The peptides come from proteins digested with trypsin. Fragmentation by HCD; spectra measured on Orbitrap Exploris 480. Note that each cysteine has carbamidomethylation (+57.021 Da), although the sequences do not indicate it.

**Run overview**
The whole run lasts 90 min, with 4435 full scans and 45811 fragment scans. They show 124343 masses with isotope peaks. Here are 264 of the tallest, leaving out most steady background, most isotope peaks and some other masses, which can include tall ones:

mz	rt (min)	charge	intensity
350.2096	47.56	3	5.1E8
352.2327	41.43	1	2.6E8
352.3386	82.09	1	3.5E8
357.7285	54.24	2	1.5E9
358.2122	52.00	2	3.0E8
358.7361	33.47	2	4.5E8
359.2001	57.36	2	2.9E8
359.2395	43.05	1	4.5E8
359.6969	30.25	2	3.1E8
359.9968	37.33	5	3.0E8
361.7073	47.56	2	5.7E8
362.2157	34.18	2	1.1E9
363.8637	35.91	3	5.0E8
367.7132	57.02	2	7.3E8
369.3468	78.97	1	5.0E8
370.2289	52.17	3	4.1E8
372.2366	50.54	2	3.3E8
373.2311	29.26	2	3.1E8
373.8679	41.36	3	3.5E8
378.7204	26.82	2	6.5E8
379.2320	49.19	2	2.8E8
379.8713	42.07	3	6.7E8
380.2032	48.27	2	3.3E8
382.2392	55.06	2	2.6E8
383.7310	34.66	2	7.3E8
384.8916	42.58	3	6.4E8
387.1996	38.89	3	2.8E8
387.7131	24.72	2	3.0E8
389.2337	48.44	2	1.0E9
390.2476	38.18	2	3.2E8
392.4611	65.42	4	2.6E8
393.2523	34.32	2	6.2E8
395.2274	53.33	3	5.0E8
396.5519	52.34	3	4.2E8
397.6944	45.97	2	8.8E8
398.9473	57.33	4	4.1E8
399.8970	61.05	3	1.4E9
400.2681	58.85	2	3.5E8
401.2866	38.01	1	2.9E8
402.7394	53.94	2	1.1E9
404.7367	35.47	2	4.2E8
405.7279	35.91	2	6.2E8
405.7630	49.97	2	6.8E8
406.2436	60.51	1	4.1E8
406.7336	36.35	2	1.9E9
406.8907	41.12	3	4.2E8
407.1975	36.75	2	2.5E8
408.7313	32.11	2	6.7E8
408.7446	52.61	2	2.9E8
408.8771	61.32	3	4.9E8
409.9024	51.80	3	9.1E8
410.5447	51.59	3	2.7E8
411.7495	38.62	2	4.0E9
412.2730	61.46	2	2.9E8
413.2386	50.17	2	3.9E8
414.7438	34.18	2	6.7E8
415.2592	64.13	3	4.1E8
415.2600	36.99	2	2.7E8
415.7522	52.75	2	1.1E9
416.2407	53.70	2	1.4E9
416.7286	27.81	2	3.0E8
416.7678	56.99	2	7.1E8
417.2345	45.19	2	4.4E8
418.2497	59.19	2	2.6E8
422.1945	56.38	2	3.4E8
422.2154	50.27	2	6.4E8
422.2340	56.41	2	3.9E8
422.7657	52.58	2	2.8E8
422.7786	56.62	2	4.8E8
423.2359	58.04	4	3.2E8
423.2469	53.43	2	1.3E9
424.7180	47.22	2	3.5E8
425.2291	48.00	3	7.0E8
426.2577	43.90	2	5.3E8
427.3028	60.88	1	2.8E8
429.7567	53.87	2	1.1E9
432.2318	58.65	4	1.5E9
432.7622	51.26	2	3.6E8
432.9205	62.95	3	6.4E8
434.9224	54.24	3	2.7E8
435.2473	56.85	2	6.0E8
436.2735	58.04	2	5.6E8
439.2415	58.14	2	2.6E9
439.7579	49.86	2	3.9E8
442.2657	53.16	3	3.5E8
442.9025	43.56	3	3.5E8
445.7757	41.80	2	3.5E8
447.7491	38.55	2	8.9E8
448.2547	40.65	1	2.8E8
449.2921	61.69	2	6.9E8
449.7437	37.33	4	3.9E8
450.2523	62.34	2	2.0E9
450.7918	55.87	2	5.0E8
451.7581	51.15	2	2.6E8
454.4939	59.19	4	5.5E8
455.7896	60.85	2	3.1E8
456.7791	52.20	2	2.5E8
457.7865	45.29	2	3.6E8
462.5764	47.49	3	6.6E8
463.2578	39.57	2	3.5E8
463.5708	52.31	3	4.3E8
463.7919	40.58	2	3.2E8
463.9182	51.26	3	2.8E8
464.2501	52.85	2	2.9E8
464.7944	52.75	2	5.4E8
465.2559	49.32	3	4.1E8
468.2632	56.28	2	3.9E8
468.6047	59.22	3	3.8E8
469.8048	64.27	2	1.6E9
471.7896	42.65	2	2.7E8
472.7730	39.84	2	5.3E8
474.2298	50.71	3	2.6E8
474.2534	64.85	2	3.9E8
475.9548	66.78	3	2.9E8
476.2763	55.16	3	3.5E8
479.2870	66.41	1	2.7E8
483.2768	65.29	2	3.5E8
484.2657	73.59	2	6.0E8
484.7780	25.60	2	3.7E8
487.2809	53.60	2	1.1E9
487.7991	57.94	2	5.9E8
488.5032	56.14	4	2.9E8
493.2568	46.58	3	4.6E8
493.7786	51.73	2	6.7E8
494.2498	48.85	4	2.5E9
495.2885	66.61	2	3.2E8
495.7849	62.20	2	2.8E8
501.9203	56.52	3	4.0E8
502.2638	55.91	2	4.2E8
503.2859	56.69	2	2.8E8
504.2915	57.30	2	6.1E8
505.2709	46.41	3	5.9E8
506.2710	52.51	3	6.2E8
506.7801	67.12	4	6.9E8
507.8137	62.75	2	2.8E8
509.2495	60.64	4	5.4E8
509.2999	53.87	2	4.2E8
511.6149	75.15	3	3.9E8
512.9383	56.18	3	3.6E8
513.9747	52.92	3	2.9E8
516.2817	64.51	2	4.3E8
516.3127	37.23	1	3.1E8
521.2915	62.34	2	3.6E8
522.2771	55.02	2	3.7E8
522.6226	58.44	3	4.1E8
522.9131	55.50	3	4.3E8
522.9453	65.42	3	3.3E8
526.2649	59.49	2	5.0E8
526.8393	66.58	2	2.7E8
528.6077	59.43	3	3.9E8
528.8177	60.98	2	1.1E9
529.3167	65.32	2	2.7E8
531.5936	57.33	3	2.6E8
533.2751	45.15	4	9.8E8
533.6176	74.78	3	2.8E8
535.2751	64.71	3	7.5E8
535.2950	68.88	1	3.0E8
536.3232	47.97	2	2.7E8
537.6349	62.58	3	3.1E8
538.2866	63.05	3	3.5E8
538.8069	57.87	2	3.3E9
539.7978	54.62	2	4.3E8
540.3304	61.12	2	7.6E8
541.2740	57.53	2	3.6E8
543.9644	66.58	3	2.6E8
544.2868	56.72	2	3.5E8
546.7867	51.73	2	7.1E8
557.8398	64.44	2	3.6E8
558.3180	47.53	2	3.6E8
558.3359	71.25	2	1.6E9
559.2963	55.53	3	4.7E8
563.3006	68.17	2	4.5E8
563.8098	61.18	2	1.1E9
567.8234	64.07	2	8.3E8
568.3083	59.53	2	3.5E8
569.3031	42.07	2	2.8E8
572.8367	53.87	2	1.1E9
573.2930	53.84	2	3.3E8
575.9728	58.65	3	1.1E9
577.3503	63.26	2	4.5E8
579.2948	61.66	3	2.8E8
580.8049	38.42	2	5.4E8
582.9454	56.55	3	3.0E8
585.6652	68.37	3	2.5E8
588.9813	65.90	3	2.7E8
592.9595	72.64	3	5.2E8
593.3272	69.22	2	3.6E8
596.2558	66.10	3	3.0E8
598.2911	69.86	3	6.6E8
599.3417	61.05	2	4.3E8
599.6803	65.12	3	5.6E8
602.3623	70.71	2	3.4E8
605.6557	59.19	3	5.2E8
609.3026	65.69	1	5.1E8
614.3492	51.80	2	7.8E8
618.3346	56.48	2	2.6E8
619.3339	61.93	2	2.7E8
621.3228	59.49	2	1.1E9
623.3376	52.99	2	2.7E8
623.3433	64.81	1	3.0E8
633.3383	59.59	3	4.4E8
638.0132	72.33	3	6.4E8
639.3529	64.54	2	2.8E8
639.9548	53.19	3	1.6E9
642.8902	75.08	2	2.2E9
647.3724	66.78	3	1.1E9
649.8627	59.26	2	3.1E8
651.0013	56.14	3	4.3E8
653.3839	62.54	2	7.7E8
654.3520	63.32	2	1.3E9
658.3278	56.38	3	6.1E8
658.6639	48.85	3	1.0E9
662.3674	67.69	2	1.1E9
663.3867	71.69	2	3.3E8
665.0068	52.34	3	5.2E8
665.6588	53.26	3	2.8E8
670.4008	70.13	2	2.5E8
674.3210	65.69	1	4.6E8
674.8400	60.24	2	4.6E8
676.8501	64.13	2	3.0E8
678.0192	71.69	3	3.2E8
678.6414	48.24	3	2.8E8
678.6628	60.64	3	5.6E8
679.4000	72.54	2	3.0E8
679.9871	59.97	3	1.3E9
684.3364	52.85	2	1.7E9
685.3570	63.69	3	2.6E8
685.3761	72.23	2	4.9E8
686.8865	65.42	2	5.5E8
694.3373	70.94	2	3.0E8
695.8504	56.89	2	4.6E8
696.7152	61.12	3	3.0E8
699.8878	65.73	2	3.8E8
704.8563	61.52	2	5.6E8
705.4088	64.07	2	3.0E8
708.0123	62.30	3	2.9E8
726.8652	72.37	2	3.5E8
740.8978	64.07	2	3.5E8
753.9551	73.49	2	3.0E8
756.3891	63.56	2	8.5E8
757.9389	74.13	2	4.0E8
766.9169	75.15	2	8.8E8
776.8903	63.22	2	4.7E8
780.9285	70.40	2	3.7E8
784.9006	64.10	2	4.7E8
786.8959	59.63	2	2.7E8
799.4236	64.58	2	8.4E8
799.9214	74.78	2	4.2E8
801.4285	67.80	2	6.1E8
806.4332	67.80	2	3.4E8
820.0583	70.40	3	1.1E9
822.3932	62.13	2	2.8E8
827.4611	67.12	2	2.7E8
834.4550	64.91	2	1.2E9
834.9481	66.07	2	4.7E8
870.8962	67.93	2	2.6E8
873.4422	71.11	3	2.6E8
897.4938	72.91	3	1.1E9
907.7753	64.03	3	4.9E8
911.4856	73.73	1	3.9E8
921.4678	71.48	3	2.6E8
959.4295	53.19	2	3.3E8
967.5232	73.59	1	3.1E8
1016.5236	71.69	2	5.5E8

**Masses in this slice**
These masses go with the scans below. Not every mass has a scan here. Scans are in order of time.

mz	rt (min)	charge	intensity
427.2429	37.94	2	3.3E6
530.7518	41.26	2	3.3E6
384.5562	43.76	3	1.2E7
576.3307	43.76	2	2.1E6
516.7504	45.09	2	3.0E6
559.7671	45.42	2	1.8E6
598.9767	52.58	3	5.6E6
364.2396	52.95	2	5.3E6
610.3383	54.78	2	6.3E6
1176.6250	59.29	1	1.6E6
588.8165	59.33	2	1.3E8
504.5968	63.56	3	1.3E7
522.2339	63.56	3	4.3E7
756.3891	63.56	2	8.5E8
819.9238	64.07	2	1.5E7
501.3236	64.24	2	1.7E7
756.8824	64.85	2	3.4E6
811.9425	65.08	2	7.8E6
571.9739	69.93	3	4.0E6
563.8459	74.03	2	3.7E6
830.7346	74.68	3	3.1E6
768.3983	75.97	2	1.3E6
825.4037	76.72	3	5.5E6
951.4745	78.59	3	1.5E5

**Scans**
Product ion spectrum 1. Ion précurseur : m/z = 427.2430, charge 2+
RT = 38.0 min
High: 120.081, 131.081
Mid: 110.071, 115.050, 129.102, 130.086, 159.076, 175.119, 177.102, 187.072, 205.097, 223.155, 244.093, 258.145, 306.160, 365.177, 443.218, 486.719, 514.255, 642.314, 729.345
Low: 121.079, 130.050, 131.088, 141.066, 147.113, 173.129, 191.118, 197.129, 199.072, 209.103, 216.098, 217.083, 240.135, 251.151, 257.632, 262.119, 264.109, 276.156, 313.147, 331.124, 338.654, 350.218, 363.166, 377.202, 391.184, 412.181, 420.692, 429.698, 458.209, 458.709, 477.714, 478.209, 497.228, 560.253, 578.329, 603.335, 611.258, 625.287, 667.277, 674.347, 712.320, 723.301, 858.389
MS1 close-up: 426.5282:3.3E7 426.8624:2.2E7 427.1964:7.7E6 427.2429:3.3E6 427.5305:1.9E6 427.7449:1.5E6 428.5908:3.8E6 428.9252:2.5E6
Fragment ions: 147.11 (y1 +K), 276.16 (y2 +E), 391.18 (y3 +D), 603.34 (y5 +VL), 251.15 (b2 +HI), 350.22 (b3 +V), 578.33 (b5 +LD), 129.10 (y1-H2O), 130.09 (y1-NH3), 258.15 (y2-H2O), 223.16 (a2), 110.07 (imm(H))
Assignment: HIVLDEK
Posterior probability: 0.90
Another precursor seems to contribute: SAFGGESQAHMR [z=3] - 159.08 (b2), 175.12 (y1), 306.16 (y2), 363.17 (b4), 443.22 (y3), 514.26 (y4), 642.31 (y5), 729.35 (y6), 858.39 (y7)

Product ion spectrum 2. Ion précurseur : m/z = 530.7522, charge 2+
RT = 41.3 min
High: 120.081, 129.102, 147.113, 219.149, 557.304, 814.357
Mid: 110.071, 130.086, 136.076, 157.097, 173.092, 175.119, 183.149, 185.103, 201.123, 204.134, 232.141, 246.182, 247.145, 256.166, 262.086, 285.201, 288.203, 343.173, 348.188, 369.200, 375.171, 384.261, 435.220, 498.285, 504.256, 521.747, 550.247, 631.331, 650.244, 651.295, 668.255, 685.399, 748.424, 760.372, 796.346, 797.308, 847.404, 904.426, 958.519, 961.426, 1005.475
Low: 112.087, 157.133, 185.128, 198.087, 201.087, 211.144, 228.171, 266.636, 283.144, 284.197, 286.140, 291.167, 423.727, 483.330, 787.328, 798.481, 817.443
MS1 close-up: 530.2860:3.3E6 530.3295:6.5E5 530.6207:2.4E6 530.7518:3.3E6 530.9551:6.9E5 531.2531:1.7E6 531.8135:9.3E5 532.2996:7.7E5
Fragment ions: 147.11 (y1 +K), 204.13 (y2 +G), 291.17 (y3 +S), 348.19 (y4 +G), 435.22 (y5 +S), 550.25 (y6 +D), 651.30 (y7 +T), 814.36 (y8 +Y), 961.43 (y9 +F), 247.15 (b2 +VF), 129.10 (y1-H2O), 130.09 (y1-NH3), 796.35 (y8-H2O), 219.15 (a2), 521.75 (prec-H2O++), 120.08 (imm(F)), 136.08 (imm(Y))
Assignment: VFYTDSGSGK
Posterior probability: 0.99
Another precursor seems to contribute: M(ox)NIKPLGDR [z=2] - 175.12 (y1), 262.09 (b2), 375.17 (b3), 557.30 (y5), 685.40 (y6), 798.48 (y7)

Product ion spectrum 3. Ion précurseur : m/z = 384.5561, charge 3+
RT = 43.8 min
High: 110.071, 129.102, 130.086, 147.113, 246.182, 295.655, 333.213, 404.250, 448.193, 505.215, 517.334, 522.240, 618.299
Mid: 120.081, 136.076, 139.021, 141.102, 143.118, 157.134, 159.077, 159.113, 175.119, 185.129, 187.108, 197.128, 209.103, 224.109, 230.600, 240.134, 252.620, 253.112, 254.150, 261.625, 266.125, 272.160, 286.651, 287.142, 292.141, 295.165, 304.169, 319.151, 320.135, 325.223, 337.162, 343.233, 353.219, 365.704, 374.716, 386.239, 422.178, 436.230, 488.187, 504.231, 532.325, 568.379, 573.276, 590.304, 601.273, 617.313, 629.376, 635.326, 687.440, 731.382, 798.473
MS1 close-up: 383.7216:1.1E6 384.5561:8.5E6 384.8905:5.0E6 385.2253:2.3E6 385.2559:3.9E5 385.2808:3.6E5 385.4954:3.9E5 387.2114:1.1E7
Fragment ions: 147.11 (y1 +K), 246.18 (y2 +V), 333.21 (y3 +S), 404.25 (y4 +A), 517.33 (y5 +L), 687.44 (y7 +GI), 337.16 (b3 +QAH), 522.24 (b5 +QG), 261.63 (b5++), 635.33 (b6 +I), 129.10 (y1-H2O), 130.09 (y1-NH3), 386.24 (y4-H2O), 798.47 (y8-NH3), 319.15 (b3-H2O), 320.14 (b3-NH3), 448.19 (b4-NH3), 224.11 (b4-H2O++), 504.23 (b5-H2O), 505.22 (b5-NH3), 252.62 (b5-H2O++), 253.11 (b5-NH3++), 617.31 (b6-H2O), 618.30 (b6-NH3), 731.38 (b7-NH3), 365.70 (b7-H2O++), 157.13 (internal LA-CO), 159.08 (internal AS), 159.11 (internal SV-CO), 185.13 (internal LA), 187.11 (internal SV), 209.10 (internal AH), 254.15 (internal LAS-H2O), 266.13 (internal HQ), 272.16 (internal LAS), 436.23 (internal HQGI), 110.07 (imm(H))
Assignment: QAHQGILASVK
Posterior probability: 0.99

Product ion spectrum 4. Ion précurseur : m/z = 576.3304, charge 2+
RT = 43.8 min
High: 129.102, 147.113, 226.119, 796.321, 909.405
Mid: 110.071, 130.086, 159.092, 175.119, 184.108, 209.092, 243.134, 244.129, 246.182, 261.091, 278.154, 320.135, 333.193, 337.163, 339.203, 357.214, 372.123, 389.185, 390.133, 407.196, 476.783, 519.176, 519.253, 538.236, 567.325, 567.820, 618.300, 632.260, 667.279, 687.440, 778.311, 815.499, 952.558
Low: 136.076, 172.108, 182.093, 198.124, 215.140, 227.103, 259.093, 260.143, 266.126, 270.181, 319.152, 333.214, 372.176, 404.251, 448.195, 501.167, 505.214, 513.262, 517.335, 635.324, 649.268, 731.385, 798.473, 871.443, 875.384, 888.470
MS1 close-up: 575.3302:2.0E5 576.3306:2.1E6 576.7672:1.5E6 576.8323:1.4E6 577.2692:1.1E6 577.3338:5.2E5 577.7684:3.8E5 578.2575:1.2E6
Same neutral mass as scan 3, at another charge and at about the same time. Recurring here: scan 3's b3, b6, y1, y2, y3, y4, y5 and y7.
Fragment ions: 147.11 (y1 +K), 246.18 (y2 +V), 333.21 (y3 +S), 404.25 (y4 +A), 517.34 (y5 +L), 687.44 (y7 +GI), 815.50 (y8 +Q), 952.56 (y9 +H), 476.78 (y9++), 337.16 (b3 +QAH), 635.32 (b6 +QGI), 129.10 (y1-H2O), 130.09 (y1-NH3), 798.47 (y8-NH3), 182.09 (b2-H2O), 319.15 (b3-H2O), 320.14 (b3-NH3), 448.20 (b4-NH3), 505.21 (b5-NH3), 618.30 (b6-NH3), 731.39 (b7-NH3), 888.47 (b9-H2O), 172.11 (a2), 567.33 (prec-H2O++), 567.82 (prec-NH3++), 110.07 (imm(H))
Assignment: QAHQGILASVK
Posterior probability: 0.99

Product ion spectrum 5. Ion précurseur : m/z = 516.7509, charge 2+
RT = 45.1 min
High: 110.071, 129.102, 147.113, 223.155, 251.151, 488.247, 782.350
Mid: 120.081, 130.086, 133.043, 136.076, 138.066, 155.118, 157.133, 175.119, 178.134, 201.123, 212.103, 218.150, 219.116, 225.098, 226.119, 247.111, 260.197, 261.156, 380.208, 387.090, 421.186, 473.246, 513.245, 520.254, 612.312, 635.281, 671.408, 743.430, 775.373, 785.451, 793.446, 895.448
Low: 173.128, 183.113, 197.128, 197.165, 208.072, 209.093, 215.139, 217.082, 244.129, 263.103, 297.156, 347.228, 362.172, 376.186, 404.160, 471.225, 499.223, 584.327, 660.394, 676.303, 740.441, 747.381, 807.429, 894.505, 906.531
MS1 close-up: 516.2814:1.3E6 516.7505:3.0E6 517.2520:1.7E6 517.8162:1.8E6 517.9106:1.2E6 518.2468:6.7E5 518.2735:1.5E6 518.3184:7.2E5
Fragment ions: 147.11 (y1 +K), 261.16 (y2 +N), 421.19 (y3 +C), 520.25 (y4 +V), 635.28 (y5 +D), 782.35 (y6 +F), 251.15 (b2 +HI), 513.25 (b4 +FD), 612.31 (b5 +V), 129.10 (y1-H2O), 130.09 (y1-NH3), 244.13 (y2-NH3), 404.16 (y3-NH3), 380.21 (b3-H2O), 223.16 (a2), 263.10 (internal FD), 362.17 (internal FDV), 376.19 (internal IFD), 110.07 (imm(H)), 120.08 (imm(F)), 133.04 (imm(C(cam)))
Assignment: HIFDVCNK
Posterior probability: 0.99

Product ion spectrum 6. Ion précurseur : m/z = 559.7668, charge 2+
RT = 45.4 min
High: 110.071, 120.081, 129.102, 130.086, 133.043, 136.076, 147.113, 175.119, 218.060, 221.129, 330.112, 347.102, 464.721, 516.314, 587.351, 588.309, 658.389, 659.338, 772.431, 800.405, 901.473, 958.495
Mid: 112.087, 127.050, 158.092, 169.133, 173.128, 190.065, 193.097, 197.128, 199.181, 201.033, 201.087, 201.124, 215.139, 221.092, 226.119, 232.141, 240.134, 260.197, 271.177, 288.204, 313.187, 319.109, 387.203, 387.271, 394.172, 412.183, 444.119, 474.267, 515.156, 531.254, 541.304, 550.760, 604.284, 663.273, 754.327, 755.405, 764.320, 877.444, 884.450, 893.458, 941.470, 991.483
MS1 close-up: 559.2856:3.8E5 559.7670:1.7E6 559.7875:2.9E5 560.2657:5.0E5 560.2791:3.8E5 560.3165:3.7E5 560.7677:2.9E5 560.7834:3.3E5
Fragment ions: 175.12 (y1 +R), 288.20 (y2 +L), 387.27 (y3 +V), 516.31 (y4 +E), 587.35 (y5 +A), 658.39 (y6 +A), 772.43 (y7 +N), 901.47 (y8 +E), 958.50 (y9 +G), 218.06 (b2 +CG), 347.10 (b3 +E), 158.09 (y1-NH3), 271.18 (y2-NH3), 755.41 (y7-NH3), 884.45 (y8-NH3), 941.47 (y9-NH3), 444.12 (b4-NH3), 515.16 (b5-NH3), 133.04 (a1), 190.07 (a2), 319.11 (a3), 550.76 (prec-H2O++), 201.09 (internal AE), 112.09 (imm(R-NH3))
Assignment: CGENAAEVLR
Posterior probability: 0.99

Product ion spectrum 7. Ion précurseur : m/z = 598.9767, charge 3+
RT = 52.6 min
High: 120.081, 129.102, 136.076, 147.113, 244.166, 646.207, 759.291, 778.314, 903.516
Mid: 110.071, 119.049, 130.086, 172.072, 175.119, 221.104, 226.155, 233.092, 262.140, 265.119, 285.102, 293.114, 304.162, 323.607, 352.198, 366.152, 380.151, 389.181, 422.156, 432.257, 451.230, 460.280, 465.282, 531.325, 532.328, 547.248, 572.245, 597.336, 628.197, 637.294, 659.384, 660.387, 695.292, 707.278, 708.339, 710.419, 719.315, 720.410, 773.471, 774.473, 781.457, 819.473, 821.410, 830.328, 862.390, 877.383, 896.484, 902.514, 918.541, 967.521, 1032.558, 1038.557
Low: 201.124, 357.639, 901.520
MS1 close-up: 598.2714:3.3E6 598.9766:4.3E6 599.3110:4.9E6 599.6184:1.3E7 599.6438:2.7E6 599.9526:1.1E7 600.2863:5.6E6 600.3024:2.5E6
Fragment ions: 175.12 (y1 +R), 304.16 (y2 +E), 547.25 (y4 +QD), 707.28 (y5 +C), 778.31 (y6 +A), 877.38 (y7 +V), 352.20 (b3 +ITH), 465.28 (b4 +L), 720.41 (b7 +PTG), 819.47 (b8 +V), 918.54 (b9 +V), 265.12 (y4-H2O++), 110.07 (imm(H))
Assignment: ITHLPTGVVVACQDER
Posterior probability: 0.99
Another precursor seems to contribute: M(ox)HCSNLAADALHEAIK [z=3] - 147.11 (y1), 285.10 (b2), 460.28 (y4), 597.34 (y5), 646.21 (b5), 710.42 (y6), 759.29 (b6), 781.46 (y7), 830.33 (b7), 896.48 (y8), 967.52 (y9), 1038.56 (y10)

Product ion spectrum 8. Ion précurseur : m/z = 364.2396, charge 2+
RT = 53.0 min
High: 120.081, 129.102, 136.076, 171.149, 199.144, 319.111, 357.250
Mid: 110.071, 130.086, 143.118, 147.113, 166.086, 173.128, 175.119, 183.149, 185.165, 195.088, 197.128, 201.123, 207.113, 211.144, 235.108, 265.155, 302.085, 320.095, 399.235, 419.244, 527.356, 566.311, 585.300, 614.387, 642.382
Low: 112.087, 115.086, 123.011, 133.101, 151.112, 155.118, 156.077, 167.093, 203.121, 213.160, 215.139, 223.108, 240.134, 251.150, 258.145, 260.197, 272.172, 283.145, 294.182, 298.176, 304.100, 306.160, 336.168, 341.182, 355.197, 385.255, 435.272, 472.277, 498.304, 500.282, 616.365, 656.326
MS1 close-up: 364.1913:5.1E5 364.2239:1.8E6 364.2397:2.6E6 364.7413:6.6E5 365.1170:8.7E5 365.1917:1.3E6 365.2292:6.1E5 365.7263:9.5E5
Fragment ions: 147.11 (y1 +K), 260.20 (y2 +L), 357.25 (y3 +P), 527.36 (y5 +GI), 614.39 (y6 +S), 201.12 (b2 +LS), 258.15 (b3 +G), 129.10 (y1-H2O), 130.09 (y1-NH3), 240.13 (b3-H2O), 173.13 (a2)
Assignment: LSGIPLK
Posterior probability: 0.40
Could also be: LSGLPLK (0.40)

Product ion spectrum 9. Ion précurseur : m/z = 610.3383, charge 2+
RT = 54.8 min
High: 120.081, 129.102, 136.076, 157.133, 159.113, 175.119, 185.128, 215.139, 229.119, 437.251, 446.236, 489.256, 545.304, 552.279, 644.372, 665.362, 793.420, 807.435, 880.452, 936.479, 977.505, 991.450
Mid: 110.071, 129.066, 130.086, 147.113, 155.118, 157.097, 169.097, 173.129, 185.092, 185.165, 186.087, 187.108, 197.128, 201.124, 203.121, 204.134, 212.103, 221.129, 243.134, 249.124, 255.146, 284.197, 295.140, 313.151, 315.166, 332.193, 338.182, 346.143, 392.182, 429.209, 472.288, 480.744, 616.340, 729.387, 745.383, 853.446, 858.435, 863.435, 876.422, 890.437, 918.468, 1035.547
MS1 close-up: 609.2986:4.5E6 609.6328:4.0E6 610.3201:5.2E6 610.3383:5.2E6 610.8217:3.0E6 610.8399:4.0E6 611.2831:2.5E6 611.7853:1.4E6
Fragment ions: 147.11 (y1 +K), 204.13 (y2 +G), 332.19 (y3 +Q), 446.24 (y4 +N), 545.30 (y5 +V), 644.37 (y6 +V), 807.44 (y7 +Y), 936.48 (y8 +E), 1035.55 (y9 +V), 185.13 (b2 +AL), 284.20 (b3 +V), 129.10 (y1-H2O), 130.09 (y1-NH3), 187.11 (y2-NH3), 315.17 (y3-NH3), 429.21 (y4-NH3), 918.47 (y8-H2O), 157.13 (a2), 392.18 (internal VEY), 136.08 (imm(Y))
Assignment: ALVEYVVNQGK
Posterior probability: 0.99
Another precursor seems to contribute: EIPSQIDVYR [z=2] - 175.12 (y1), 243.13 (b2), 338.18 (y2), 437.25 (y3), 552.28 (y4), 665.36 (y5), 793.42 (y6), 880.45 (y7), 977.51 (y8)

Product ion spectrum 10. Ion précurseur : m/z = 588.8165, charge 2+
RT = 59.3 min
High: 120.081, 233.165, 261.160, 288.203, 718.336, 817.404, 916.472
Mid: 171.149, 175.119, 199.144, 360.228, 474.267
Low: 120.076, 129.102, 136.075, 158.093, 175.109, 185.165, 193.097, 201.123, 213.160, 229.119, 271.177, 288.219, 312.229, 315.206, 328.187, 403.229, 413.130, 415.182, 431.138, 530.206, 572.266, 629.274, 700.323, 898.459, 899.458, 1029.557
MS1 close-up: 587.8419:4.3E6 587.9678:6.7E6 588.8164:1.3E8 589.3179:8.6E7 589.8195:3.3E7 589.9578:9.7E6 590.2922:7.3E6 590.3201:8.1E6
Fragment ions: 175.12 (y1 +R), 288.20 (y2 +L), 403.23 (y3 +D), 474.27 (y4 +A), 718.34 (y6 +ED), 817.40 (y7 +V), 916.47 (y8 +V), 1029.56 (y9 +I), 261.16 (b2 +FI), 360.23 (b3 +V), 158.09 (y1-NH3), 271.18 (y2-NH3), 572.27 (y5-NH3), 700.32 (y6-H2O), 898.46 (y8-H2O), 233.17 (a2), 171.15 (internal VV-CO), 185.17 (internal IV-CO), 199.14 (internal VV), 201.12 (internal VE-CO), 213.16 (internal IV), 229.12 (internal VE), 312.23 (internal IVV), 328.19 (internal VVE), 415.18 (internal VEDA), 431.14 (internal EDAD), 120.08 (imm(F))
Assignment: FIVVEDADLR
Posterior probability: 0.99

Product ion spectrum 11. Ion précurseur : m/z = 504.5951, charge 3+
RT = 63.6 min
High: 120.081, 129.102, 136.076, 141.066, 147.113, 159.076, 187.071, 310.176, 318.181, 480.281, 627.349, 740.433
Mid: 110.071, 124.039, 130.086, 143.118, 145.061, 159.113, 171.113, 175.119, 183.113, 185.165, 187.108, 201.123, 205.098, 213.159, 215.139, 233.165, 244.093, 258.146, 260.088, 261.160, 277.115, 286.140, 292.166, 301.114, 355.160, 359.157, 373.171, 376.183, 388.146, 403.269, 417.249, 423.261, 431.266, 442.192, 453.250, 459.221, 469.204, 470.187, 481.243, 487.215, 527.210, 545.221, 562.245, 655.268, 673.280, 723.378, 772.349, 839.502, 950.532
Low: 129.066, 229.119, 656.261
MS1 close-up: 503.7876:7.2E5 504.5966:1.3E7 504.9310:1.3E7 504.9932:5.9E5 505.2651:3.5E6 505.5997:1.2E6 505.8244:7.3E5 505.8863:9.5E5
Fragment ions: 147.11 (y1 +K), 310.18 (y2 +Y), 423.26 (y3 +I), 480.28 (y4 +G), 627.35 (y5 +F), 740.43 (y6 +I), 839.50 (y7 +V), 187.07 (b2 +GE), 286.14 (b3 +V), 373.17 (b4 +S), 545.22 (b6 +GD), 673.28 (b7 +Q), 772.35 (b8 +V), 129.10 (y1-H2O), 130.09 (y1-NH3), 292.17 (y2-H2O), 950.53 (y8-NH3), 355.16 (b4-H2O), 527.21 (b6-H2O), 655.27 (b7-H2O), 159.08 (a2), 258.15 (a3), 143.12 (internal GI-CO), 145.06 (internal SG), 159.11 (internal VS-CO), 171.11 (internal GI), 185.17 (internal VI-CO), 187.11 (internal VS), 201.12 (internal EV-CO), 205.10 (internal FG), 213.16 (internal VI), 229.12 (internal EV), 233.17 (internal IF-CO), 244.09 (internal DQ), 260.09 (internal SGD), 261.16 (internal IF), 301.11 (internal GDQ), 318.18 (internal IFG), 359.16 (internal VSGD), 388.15 (internal SGDQ), 417.25 (internal VIFG), 431.27 (internal IFGI), 481.24 (internal FGIY), 120.08 (imm(F)), 136.08 (imm(Y))
Assignment: GEVSGDQVIFGIYK
Posterior probability: 0.99

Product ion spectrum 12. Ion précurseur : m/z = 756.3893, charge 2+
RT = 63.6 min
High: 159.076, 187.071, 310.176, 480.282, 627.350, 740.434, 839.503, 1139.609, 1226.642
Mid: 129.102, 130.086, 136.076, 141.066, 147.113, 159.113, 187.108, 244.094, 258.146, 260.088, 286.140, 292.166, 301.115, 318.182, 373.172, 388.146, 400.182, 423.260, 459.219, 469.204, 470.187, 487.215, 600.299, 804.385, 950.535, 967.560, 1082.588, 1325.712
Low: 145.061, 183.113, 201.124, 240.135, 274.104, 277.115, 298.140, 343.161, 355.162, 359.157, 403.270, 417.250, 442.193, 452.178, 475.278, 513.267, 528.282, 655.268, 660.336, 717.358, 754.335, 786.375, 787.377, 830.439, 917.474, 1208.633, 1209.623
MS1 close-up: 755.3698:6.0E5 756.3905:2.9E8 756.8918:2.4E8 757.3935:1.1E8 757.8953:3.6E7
Same neutral mass as scan 11, in a different charge state and at about the same time. The peaks in common include that scan's b4, y1, y2, y3, y4, y5, y6 and y7.
Fragment ions: 147.11 (y1 +K), 310.18 (y2 +Y), 423.26 (y3 +I), 480.28 (y4 +G), 627.35 (y5 +F), 740.43 (y6 +I), 839.50 (y7 +V), 967.56 (y8 +Q), 1082.59 (y9 +D), 1139.61 (y10 +G), 1226.64 (y11 +S), 1325.71 (y12 +V), 187.07 (b2 +GE), 286.14 (b3 +V), 373.17 (b4 +S), 129.10 (y1-H2O), 130.09 (y1-NH3), 292.17 (y2-H2O), 950.54 (y8-NH3), 1208.63 (y11-H2O), 1209.62 (y11-NH3), 355.16 (b4-H2O), 655.27 (b7-H2O), 754.34 (b8-H2O), 159.08 (a2), 258.15 (a3), 145.06 (internal SG), 159.11 (internal VS-CO), 187.11 (internal VS), 244.09 (internal DQ), 260.09 (internal SGD), 301.12 (internal GDQ), 318.18 (internal IFG), 343.16 (internal DQV), 359.16 (internal VSGD), 388.15 (internal SGDQ), 400.18 (internal GDQV), 417.25 (internal VIFG), 136.08 (imm(Y))
Assignment: GEVSGDQVIFGIYK
Posterior probability: 0.99

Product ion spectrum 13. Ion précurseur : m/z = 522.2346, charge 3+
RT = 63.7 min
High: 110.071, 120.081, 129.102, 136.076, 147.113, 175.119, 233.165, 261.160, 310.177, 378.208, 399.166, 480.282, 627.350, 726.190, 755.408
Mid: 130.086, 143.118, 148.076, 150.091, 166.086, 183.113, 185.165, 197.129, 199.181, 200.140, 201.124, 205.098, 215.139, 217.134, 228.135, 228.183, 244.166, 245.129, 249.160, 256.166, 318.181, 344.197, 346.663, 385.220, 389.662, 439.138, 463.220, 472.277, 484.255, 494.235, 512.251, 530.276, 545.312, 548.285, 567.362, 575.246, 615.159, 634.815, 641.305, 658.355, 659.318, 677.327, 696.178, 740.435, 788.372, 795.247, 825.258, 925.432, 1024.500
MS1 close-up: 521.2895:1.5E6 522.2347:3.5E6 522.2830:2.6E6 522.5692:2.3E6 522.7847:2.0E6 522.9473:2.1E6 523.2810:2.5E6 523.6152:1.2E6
Fragment ions: 147.11 (y1 +K), 310.18 (y2 +Y), 480.28 (y4 +GI), 627.35 (y5 +F), 740.44 (y6 +I), 726.19 (b7), 825.26 (b8 +V), 129.10 (y1-H2O), 130.09 (y1-NH3), 318.18 (internal IFG), 120.08 (imm(F)), 136.08 (imm(Y))
Assignment: GEVSGDQVIFGIYK plus an iron(III) ion in place of three protons (+52.911 Da), site not determined
Posterior probability: 0.40

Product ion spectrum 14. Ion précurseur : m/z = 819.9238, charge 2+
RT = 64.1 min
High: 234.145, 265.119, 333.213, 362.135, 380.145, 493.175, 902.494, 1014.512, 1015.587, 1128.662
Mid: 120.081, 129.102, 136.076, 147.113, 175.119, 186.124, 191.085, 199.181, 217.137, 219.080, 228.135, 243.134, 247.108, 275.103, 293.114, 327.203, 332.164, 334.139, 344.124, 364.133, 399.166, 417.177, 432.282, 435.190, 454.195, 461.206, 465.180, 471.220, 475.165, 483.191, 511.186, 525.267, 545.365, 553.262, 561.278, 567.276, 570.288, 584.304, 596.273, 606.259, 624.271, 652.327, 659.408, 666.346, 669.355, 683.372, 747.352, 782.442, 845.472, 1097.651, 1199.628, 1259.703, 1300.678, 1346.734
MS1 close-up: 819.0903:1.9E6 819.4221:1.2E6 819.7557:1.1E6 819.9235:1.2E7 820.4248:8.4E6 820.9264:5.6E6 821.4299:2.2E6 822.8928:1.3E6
Fragment ions: 147.11 (y1 +K), 234.15 (y2 +S), 333.21 (y3 +V), 432.28 (y4 +V), 545.37 (y5 +L), 659.41 (y6 +N), 845.47 (y8 +GE), 902.49 (y9 +G), 1015.59 (y10 +I), 1128.66 (y11 +I), 1259.70 (y12 +M), 1346.73 (y13 +S), 293.11 (b2 +EY), 380.15 (b3 +S), 511.19 (b4 +M), 624.27 (b5 +I), 129.10 (y1-H2O), 275.10 (b2-H2O), 362.14 (b3-H2O), 493.18 (b4-H2O), 606.26 (b5-H2O), 265.12 (a2), 483.19 (a4), 596.27 (a5), 191.09 (internal SM-CO), 219.08 (internal SM), 327.20 (internal NLV), 332.16 (internal SMI), 136.08 (imm(Y))
Assignment: EYSMIIGGENLVVSK
Posterior probability: 0.99
Another precursor seems to contribute: LNNDNMALGVLTGKPVAWGGSQGR [z=3] - 175.12 (y1), 228.14 (b2), 561.28 (y6), 747.35 (y7), 1014.51 (y10), 1199.63 (y12), 1300.68 (y13)

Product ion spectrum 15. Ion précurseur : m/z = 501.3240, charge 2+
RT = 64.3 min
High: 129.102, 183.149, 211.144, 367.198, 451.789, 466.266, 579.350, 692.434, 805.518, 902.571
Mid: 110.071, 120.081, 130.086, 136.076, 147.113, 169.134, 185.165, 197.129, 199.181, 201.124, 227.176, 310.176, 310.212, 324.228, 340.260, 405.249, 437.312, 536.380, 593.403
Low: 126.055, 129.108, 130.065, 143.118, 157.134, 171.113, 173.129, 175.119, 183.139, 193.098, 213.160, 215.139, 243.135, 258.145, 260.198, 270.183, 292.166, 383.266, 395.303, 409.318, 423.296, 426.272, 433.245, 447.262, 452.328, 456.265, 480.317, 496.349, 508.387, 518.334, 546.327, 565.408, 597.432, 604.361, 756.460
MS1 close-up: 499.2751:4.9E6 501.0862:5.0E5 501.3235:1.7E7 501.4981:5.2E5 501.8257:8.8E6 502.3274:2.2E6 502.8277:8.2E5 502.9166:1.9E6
Fragment ions: 147.11 (y1 +K), 310.18 (y2 +Y), 367.20 (y3 +G), 466.27 (y4 +V), 579.35 (y5 +L), 692.43 (y6 +I), 805.52 (y7 +L), 902.57 (y8 +P), 451.79 (y8++), 197.13 (b2 +VP), 310.21 (b3 +L), 423.30 (b4 +I), 536.38 (b5 +L), 129.10 (y1-H2O), 130.09 (y1-NH3), 292.17 (y2-H2O), 169.13 (a2), 395.30 (a4), 508.39 (a5), 183.15 (internal PL-CO), 185.17 (internal LV-CO), 199.18 (internal LI-CO), 211.14 (internal PL), 213.16 (internal LV), 227.18 (internal LI), 270.18 (internal LVG), 324.23 (internal PLI), 340.26 (internal LIL), 383.27 (internal ILVG), 433.25 (internal LVGY), 437.31 (internal PLIL), 593.40 (internal PLILVG), 136.08 (imm(Y))
Assignment: VPLILVGYK
Posterior probability: 0.99

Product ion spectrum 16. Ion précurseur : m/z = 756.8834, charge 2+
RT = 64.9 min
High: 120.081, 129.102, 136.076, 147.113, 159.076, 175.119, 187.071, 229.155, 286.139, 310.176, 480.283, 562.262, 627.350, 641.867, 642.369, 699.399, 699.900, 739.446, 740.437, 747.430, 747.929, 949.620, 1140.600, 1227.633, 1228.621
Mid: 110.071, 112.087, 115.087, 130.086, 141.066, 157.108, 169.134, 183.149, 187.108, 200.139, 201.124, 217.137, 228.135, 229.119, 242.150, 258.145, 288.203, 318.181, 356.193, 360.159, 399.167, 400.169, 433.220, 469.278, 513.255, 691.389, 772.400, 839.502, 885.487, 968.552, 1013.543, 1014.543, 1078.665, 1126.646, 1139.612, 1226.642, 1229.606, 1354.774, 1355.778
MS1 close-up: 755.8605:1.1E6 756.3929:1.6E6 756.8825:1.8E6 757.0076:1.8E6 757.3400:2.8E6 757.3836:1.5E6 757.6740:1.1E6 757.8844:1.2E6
Against scan 12, this peptide measures about 0.99 Da heavier. The peaks in common include that scan's b2, b3, y1, y2, y4, y5, y6 and y7. Moved by the same mass: that scan's y8 to 968.55, y10 to 1140.60, y11 to 1227.63.
Fragment ions: 147.11 (y1 +K), 310.18 (y2 +Y), 480.28 (y4 +GI), 627.35 (y5 +F), 740.44 (y6 +I), 839.50 (y7 +V), 968.55 (y8 +Q(deam)), 1140.60 (y10 +GD), 1227.63 (y11 +S), 187.07 (b2 +GE), 286.14 (b3 +V), 129.10 (y1-H2O), 130.09 (y1-NH3), 159.08 (a2), 258.15 (a3), 318.18 (internal IFG), 120.08 (imm(F)), 136.08 (imm(Y))
Assignment: GEVSGDQ(deam)VIFGIYK
Posterior probability: 0.98

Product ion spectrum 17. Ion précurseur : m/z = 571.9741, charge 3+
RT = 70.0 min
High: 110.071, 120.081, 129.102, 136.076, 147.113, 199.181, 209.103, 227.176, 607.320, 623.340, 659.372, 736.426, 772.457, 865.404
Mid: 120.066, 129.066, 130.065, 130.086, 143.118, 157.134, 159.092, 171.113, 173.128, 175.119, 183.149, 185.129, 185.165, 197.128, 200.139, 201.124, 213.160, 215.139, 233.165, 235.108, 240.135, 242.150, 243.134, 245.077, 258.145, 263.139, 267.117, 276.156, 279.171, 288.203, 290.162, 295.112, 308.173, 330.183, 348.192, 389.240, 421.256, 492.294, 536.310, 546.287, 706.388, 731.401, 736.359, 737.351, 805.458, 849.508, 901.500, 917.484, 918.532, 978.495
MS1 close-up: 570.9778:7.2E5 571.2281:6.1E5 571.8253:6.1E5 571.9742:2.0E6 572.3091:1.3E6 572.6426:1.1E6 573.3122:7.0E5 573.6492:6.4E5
Fragment ions: 147.11 (y1 +K), 276.16 (y2 +E), 389.24 (y3 +I), 536.31 (y4 +F), 623.34 (y5 +S), 736.43 (y6 +L), 849.51 (y7 +L), 209.10 (b2 +HA), 308.17 (b3 +V), 421.26 (b4 +I), 492.29 (b5 +A), 607.32 (b6 +D), 736.36 (b7 +E), 865.40 (b8 +E), 978.50 (b9 +L), 546.29 (b10++ +L), 129.10 (y1-H2O), 130.09 (y1-NH3), 258.15 (y2-H2O), 290.16 (b3-H2O), 143.12 (internal AV-CO), 157.13 (internal IA-CO), 171.11 (internal AV), 173.13 (internal LS-CO), 185.13 (internal IA), 185.17 (internal VI-CO), 199.18 (internal LL-CO), 201.12 (internal LS), 213.16 (internal VI), 215.14 (internal EL-CO), 227.18 (internal LL), 235.11 (internal SF), 243.13 (internal EL), 245.08 (internal DE), 330.18 (internal LSF-H2O), 348.19 (internal LSF), 110.07 (imm(H)), 120.08 (imm(F))
Assignment: HAVIADEELLSFIEK
Posterior probability: 0.99

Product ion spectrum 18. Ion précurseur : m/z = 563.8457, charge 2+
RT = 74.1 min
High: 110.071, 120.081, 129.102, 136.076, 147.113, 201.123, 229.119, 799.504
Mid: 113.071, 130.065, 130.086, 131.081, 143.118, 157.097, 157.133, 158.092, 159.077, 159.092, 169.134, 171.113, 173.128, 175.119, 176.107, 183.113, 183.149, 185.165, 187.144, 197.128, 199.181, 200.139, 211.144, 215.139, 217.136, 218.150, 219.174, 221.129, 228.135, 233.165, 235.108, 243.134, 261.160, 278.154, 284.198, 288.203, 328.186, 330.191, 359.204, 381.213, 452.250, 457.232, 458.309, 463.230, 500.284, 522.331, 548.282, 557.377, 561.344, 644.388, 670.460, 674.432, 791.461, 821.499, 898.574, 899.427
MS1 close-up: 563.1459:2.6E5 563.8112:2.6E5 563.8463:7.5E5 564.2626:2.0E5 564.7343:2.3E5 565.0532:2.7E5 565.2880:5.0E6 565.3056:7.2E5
Fragment ions: 175.12 (y1 +R), 288.20 (y2 +L), 458.31 (y4 +GI), 557.38 (y5 +V), 670.46 (y6 +I), 799.50 (y7 +E), 898.57 (y8 +V), 229.12 (b2 +DL), 328.19 (b3 +V), 457.23 (b4 +E), 158.09 (y1-NH3), 201.12 (a2), 284.20 (internal GIL)
Assignment: DLVEIVGILR
Posterior probability: 0.99

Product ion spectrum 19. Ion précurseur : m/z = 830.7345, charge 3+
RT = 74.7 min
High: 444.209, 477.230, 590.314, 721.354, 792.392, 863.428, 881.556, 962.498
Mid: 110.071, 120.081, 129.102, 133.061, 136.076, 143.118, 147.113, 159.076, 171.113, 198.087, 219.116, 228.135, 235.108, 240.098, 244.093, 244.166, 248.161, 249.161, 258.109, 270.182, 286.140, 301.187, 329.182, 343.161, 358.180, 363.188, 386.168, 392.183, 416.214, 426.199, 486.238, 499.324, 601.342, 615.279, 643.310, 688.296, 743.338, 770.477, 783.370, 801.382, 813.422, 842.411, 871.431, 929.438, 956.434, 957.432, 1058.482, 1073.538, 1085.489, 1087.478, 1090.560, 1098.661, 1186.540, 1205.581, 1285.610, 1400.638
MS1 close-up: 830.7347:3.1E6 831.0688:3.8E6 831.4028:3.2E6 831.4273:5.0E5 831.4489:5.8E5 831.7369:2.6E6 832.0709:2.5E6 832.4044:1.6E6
Fragment ions: 147.11 (y1 +K), 248.16 (y2 +T), 363.19 (y3 +D), 477.23 (y4 +N), 590.31 (y5 +L), 721.35 (y6 +M), 792.39 (y7 +A), 863.43 (y8 +A), 962.50 (y9 +V), 1090.56 (y10 +Q), 1205.58 (y11 +D), 159.08 (b2 +GT), 329.18 (b4 +GL), 444.21 (b5 +D), 688.30 (b7 +PM(ox)), 801.38 (b8 +I), 929.44 (b9 +Q), 1058.48 (b10 +E), 1186.54 (b11 +Q), 1285.61 (b12 +V), 1400.64 (b13 +D), 129.10 (y1-H2O), 1073.54 (y10-NH3), 198.09 (b3-H2O), 426.20 (b5-H2O), 783.37 (b8-H2O), 301.19 (a4), 416.21 (a5), 143.12 (internal GL-CO), 171.11 (internal GL), 228.14 (internal QV), 240.10 (internal QE-H2O), 244.09 (internal DQ), 258.11 (internal QE), 286.14 (internal GLD), 343.16 (internal QVD), 358.18 (internal PM(ox)I), 386.17 (internal QEQ), 486.24 (internal PM(ox)IQ), 615.28 (internal PM(ox)IQE), 743.34 (internal PM(ox)IQEQ)
Assignment: GTGLDPM(ox)IQEQVDQVAAMLNDTK
Posterior probability: 0.99

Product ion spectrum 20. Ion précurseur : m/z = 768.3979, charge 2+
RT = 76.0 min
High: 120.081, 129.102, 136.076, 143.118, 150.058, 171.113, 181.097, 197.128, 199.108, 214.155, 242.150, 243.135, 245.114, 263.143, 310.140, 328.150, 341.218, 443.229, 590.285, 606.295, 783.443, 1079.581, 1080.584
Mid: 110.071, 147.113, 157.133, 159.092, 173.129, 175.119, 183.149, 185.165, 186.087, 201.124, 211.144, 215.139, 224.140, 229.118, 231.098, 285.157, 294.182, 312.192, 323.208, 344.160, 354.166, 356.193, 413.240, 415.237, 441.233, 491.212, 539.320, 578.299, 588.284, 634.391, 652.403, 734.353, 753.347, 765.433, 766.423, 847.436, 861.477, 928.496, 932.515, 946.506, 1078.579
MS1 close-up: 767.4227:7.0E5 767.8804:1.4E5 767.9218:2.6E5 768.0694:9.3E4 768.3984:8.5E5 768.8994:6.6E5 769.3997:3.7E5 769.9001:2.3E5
Fragment ions: 150.06 (y1 +M), 263.14 (y2 +I), 590.29 (y5 +PTE), 753.35 (y6 +Y), 242.15 (b2 +QI), 341.22 (b3 +V), 539.32 (b5 +PT), 652.40 (b6 +I), 783.44 (b7 +M), 946.51 (b8 +Y), 224.14 (b2-H2O), 323.21 (b3-H2O), 634.39 (b6-H2O), 765.43 (b7-H2O), 766.42 (b7-NH3), 928.50 (b8-H2O), 214.16 (a2), 294.18 (internal PTI-H2O), 310.14 (internal PTE-H2O), 312.19 (internal PTI), 328.15 (internal PTE), 441.23 (internal PTEI), 443.23 (internal PTIM), 491.21 (internal YPTE), 606.30 (internal PTIMY), 136.08 (imm(Y))
Assignment: QIVPTIMYPTEIM
Posterior probability: 0.99

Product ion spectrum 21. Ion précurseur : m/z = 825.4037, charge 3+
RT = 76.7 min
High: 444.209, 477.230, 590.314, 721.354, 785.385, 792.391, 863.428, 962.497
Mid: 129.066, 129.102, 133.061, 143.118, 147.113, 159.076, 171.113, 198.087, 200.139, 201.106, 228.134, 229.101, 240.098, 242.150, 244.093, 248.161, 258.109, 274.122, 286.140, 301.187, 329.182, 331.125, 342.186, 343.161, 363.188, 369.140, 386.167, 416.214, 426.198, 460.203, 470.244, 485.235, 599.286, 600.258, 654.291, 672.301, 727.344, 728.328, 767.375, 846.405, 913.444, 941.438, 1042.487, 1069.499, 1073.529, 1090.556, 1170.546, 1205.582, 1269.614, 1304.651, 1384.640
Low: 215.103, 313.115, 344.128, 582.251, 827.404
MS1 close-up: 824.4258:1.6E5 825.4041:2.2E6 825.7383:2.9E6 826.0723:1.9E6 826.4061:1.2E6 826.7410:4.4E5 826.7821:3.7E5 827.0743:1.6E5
Against scan 19, this peptide measures about 15.99 Da lighter. Shared peaks include scan 19's y4, y5, y6, y7, y8, y9, y10 and y11. Shifted by that mass: scan 19's b7 to 672.30, b8 to 785.39, b9 to 913.44, b10 to 1042.49, b11 to 1170.55.
Fragment ions: 147.11 (y1 +K), 248.16 (y2 +T), 363.19 (y3 +D), 477.23 (y4 +N), 590.31 (y5 +L), 721.35 (y6 +M), 792.39 (y7 +A), 863.43 (y8 +A), 962.50 (y9 +V), 1090.56 (y10 +Q), 1205.58 (y11 +D), 1304.65 (y12 +V), 159.08 (b2 +GT), 329.18 (b4 +GL), 444.21 (b5 +D), 672.30 (b7 +PM), 785.39 (b8 +I), 913.44 (b9 +Q), 1042.49 (b10 +E), 1170.55 (b11 +Q), 1269.61 (b12 +V), 1384.64 (b13 +D), 129.10 (y1-H2O), 460.20 (y4-NH3), 846.41 (y8-NH3), 198.09 (b3-H2O), 426.20 (b5-H2O), 654.29 (b7-H2O), 767.38 (b8-H2O), 301.19 (a4), 416.21 (a5), 143.12 (internal GL-CO), 171.11 (internal GL), 200.14 (internal QV-CO), 201.11 (internal PM-CO), 215.10 (internal VD), 228.13 (internal QV), 229.10 (internal PM), 240.10 (internal QE-H2O), 242.15 (internal IQ), 244.09 (internal DQ), 258.11 (internal QE), 274.12 (internal AAM), 286.14 (internal GLD), 313.12 (internal NDT-H2O), 331.13 (internal NDT), 342.19 (internal PMI), 343.16 (internal QVD), 344.13 (internal DPM), 386.17 (internal QEQ), 470.24 (internal PMIQ), 485.24 (internal QEQV), 599.29 (internal PMIQE), 727.34 (internal PMIQEQ)
Assignment: GTGLDPMIQEQVDQVAAMLNDTK
Posterior probability: 0.99

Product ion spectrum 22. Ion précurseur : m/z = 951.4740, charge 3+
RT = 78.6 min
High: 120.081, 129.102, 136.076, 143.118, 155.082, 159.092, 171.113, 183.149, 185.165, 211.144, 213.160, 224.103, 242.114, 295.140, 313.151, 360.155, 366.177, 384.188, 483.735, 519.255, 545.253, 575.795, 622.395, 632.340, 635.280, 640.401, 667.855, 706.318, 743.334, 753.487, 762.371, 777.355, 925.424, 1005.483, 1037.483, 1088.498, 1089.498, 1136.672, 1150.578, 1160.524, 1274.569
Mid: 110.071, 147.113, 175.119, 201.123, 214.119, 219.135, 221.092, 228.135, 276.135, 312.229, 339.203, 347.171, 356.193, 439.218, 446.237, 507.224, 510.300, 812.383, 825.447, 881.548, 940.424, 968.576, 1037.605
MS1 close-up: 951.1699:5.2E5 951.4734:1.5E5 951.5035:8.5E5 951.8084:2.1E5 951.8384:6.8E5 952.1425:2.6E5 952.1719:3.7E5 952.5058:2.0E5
Fragment ions: 147.11 (y1 +K), 446.24 (y5), 762.37 (y8 +STQ), 925.42 (y9 +Y), 1088.50 (y10 +Y), 1274.57 (y11 +W), 812.38 (b7), 483.74 (b9++ +PG), 1037.48 (b10 +A), 519.26 (b10++), 1150.58 (b11 +L), 575.80 (b11++), 632.34 (b12++ +L), 667.86 (b13++ +A), 129.10 (y1-H2O), 339.20 (internal PGAL), 136.08 (imm(Y)), 159.09 (imm(W))
Assignment: RPDTLDNPGALLALMWYYSTQGQGGK
Posterior probability: 0.90

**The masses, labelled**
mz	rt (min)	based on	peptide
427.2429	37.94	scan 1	HIVLDEK
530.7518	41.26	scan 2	VFYTDSGSGK
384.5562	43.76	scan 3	QAHQGILASVK
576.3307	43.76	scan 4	QAHQGILASVK
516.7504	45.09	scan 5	HIFDVCNK
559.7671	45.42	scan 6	CGENAAEVLR
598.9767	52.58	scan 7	ITHLPTGVVVACQDER
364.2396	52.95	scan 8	LSGIPLK (I or L uncertain)
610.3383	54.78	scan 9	ALVEYVVNQGK
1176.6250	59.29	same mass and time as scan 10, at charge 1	FIVVEDADLR
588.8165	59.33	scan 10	FIVVEDADLR
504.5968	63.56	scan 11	GEVSGDQVIFGIYK
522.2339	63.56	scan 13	GEVSGDQVIFGIYK with an iron(III) ion in place of three protons (+52.911 Da); the site is not settled (only a guess)
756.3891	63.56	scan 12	GEVSGDQVIFGIYK
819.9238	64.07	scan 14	EYSMIIGGENLVVSK
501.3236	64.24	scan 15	VPLILVGYK
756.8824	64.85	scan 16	GEVSGDQ(deam)VIFGIYK
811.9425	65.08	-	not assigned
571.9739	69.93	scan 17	HAVIADEELLSFIEK
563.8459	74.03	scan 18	DLVEIVGILR
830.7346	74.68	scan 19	GTGLDPM(ox)IQEQVDQVAAMLNDTK
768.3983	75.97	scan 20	QIVPTIMYPTEIM
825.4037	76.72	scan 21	GTGLDPMIQEQVDQVAAMLNDTK
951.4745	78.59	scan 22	RPDTLDNPGALLALMWYYSTQGQGGK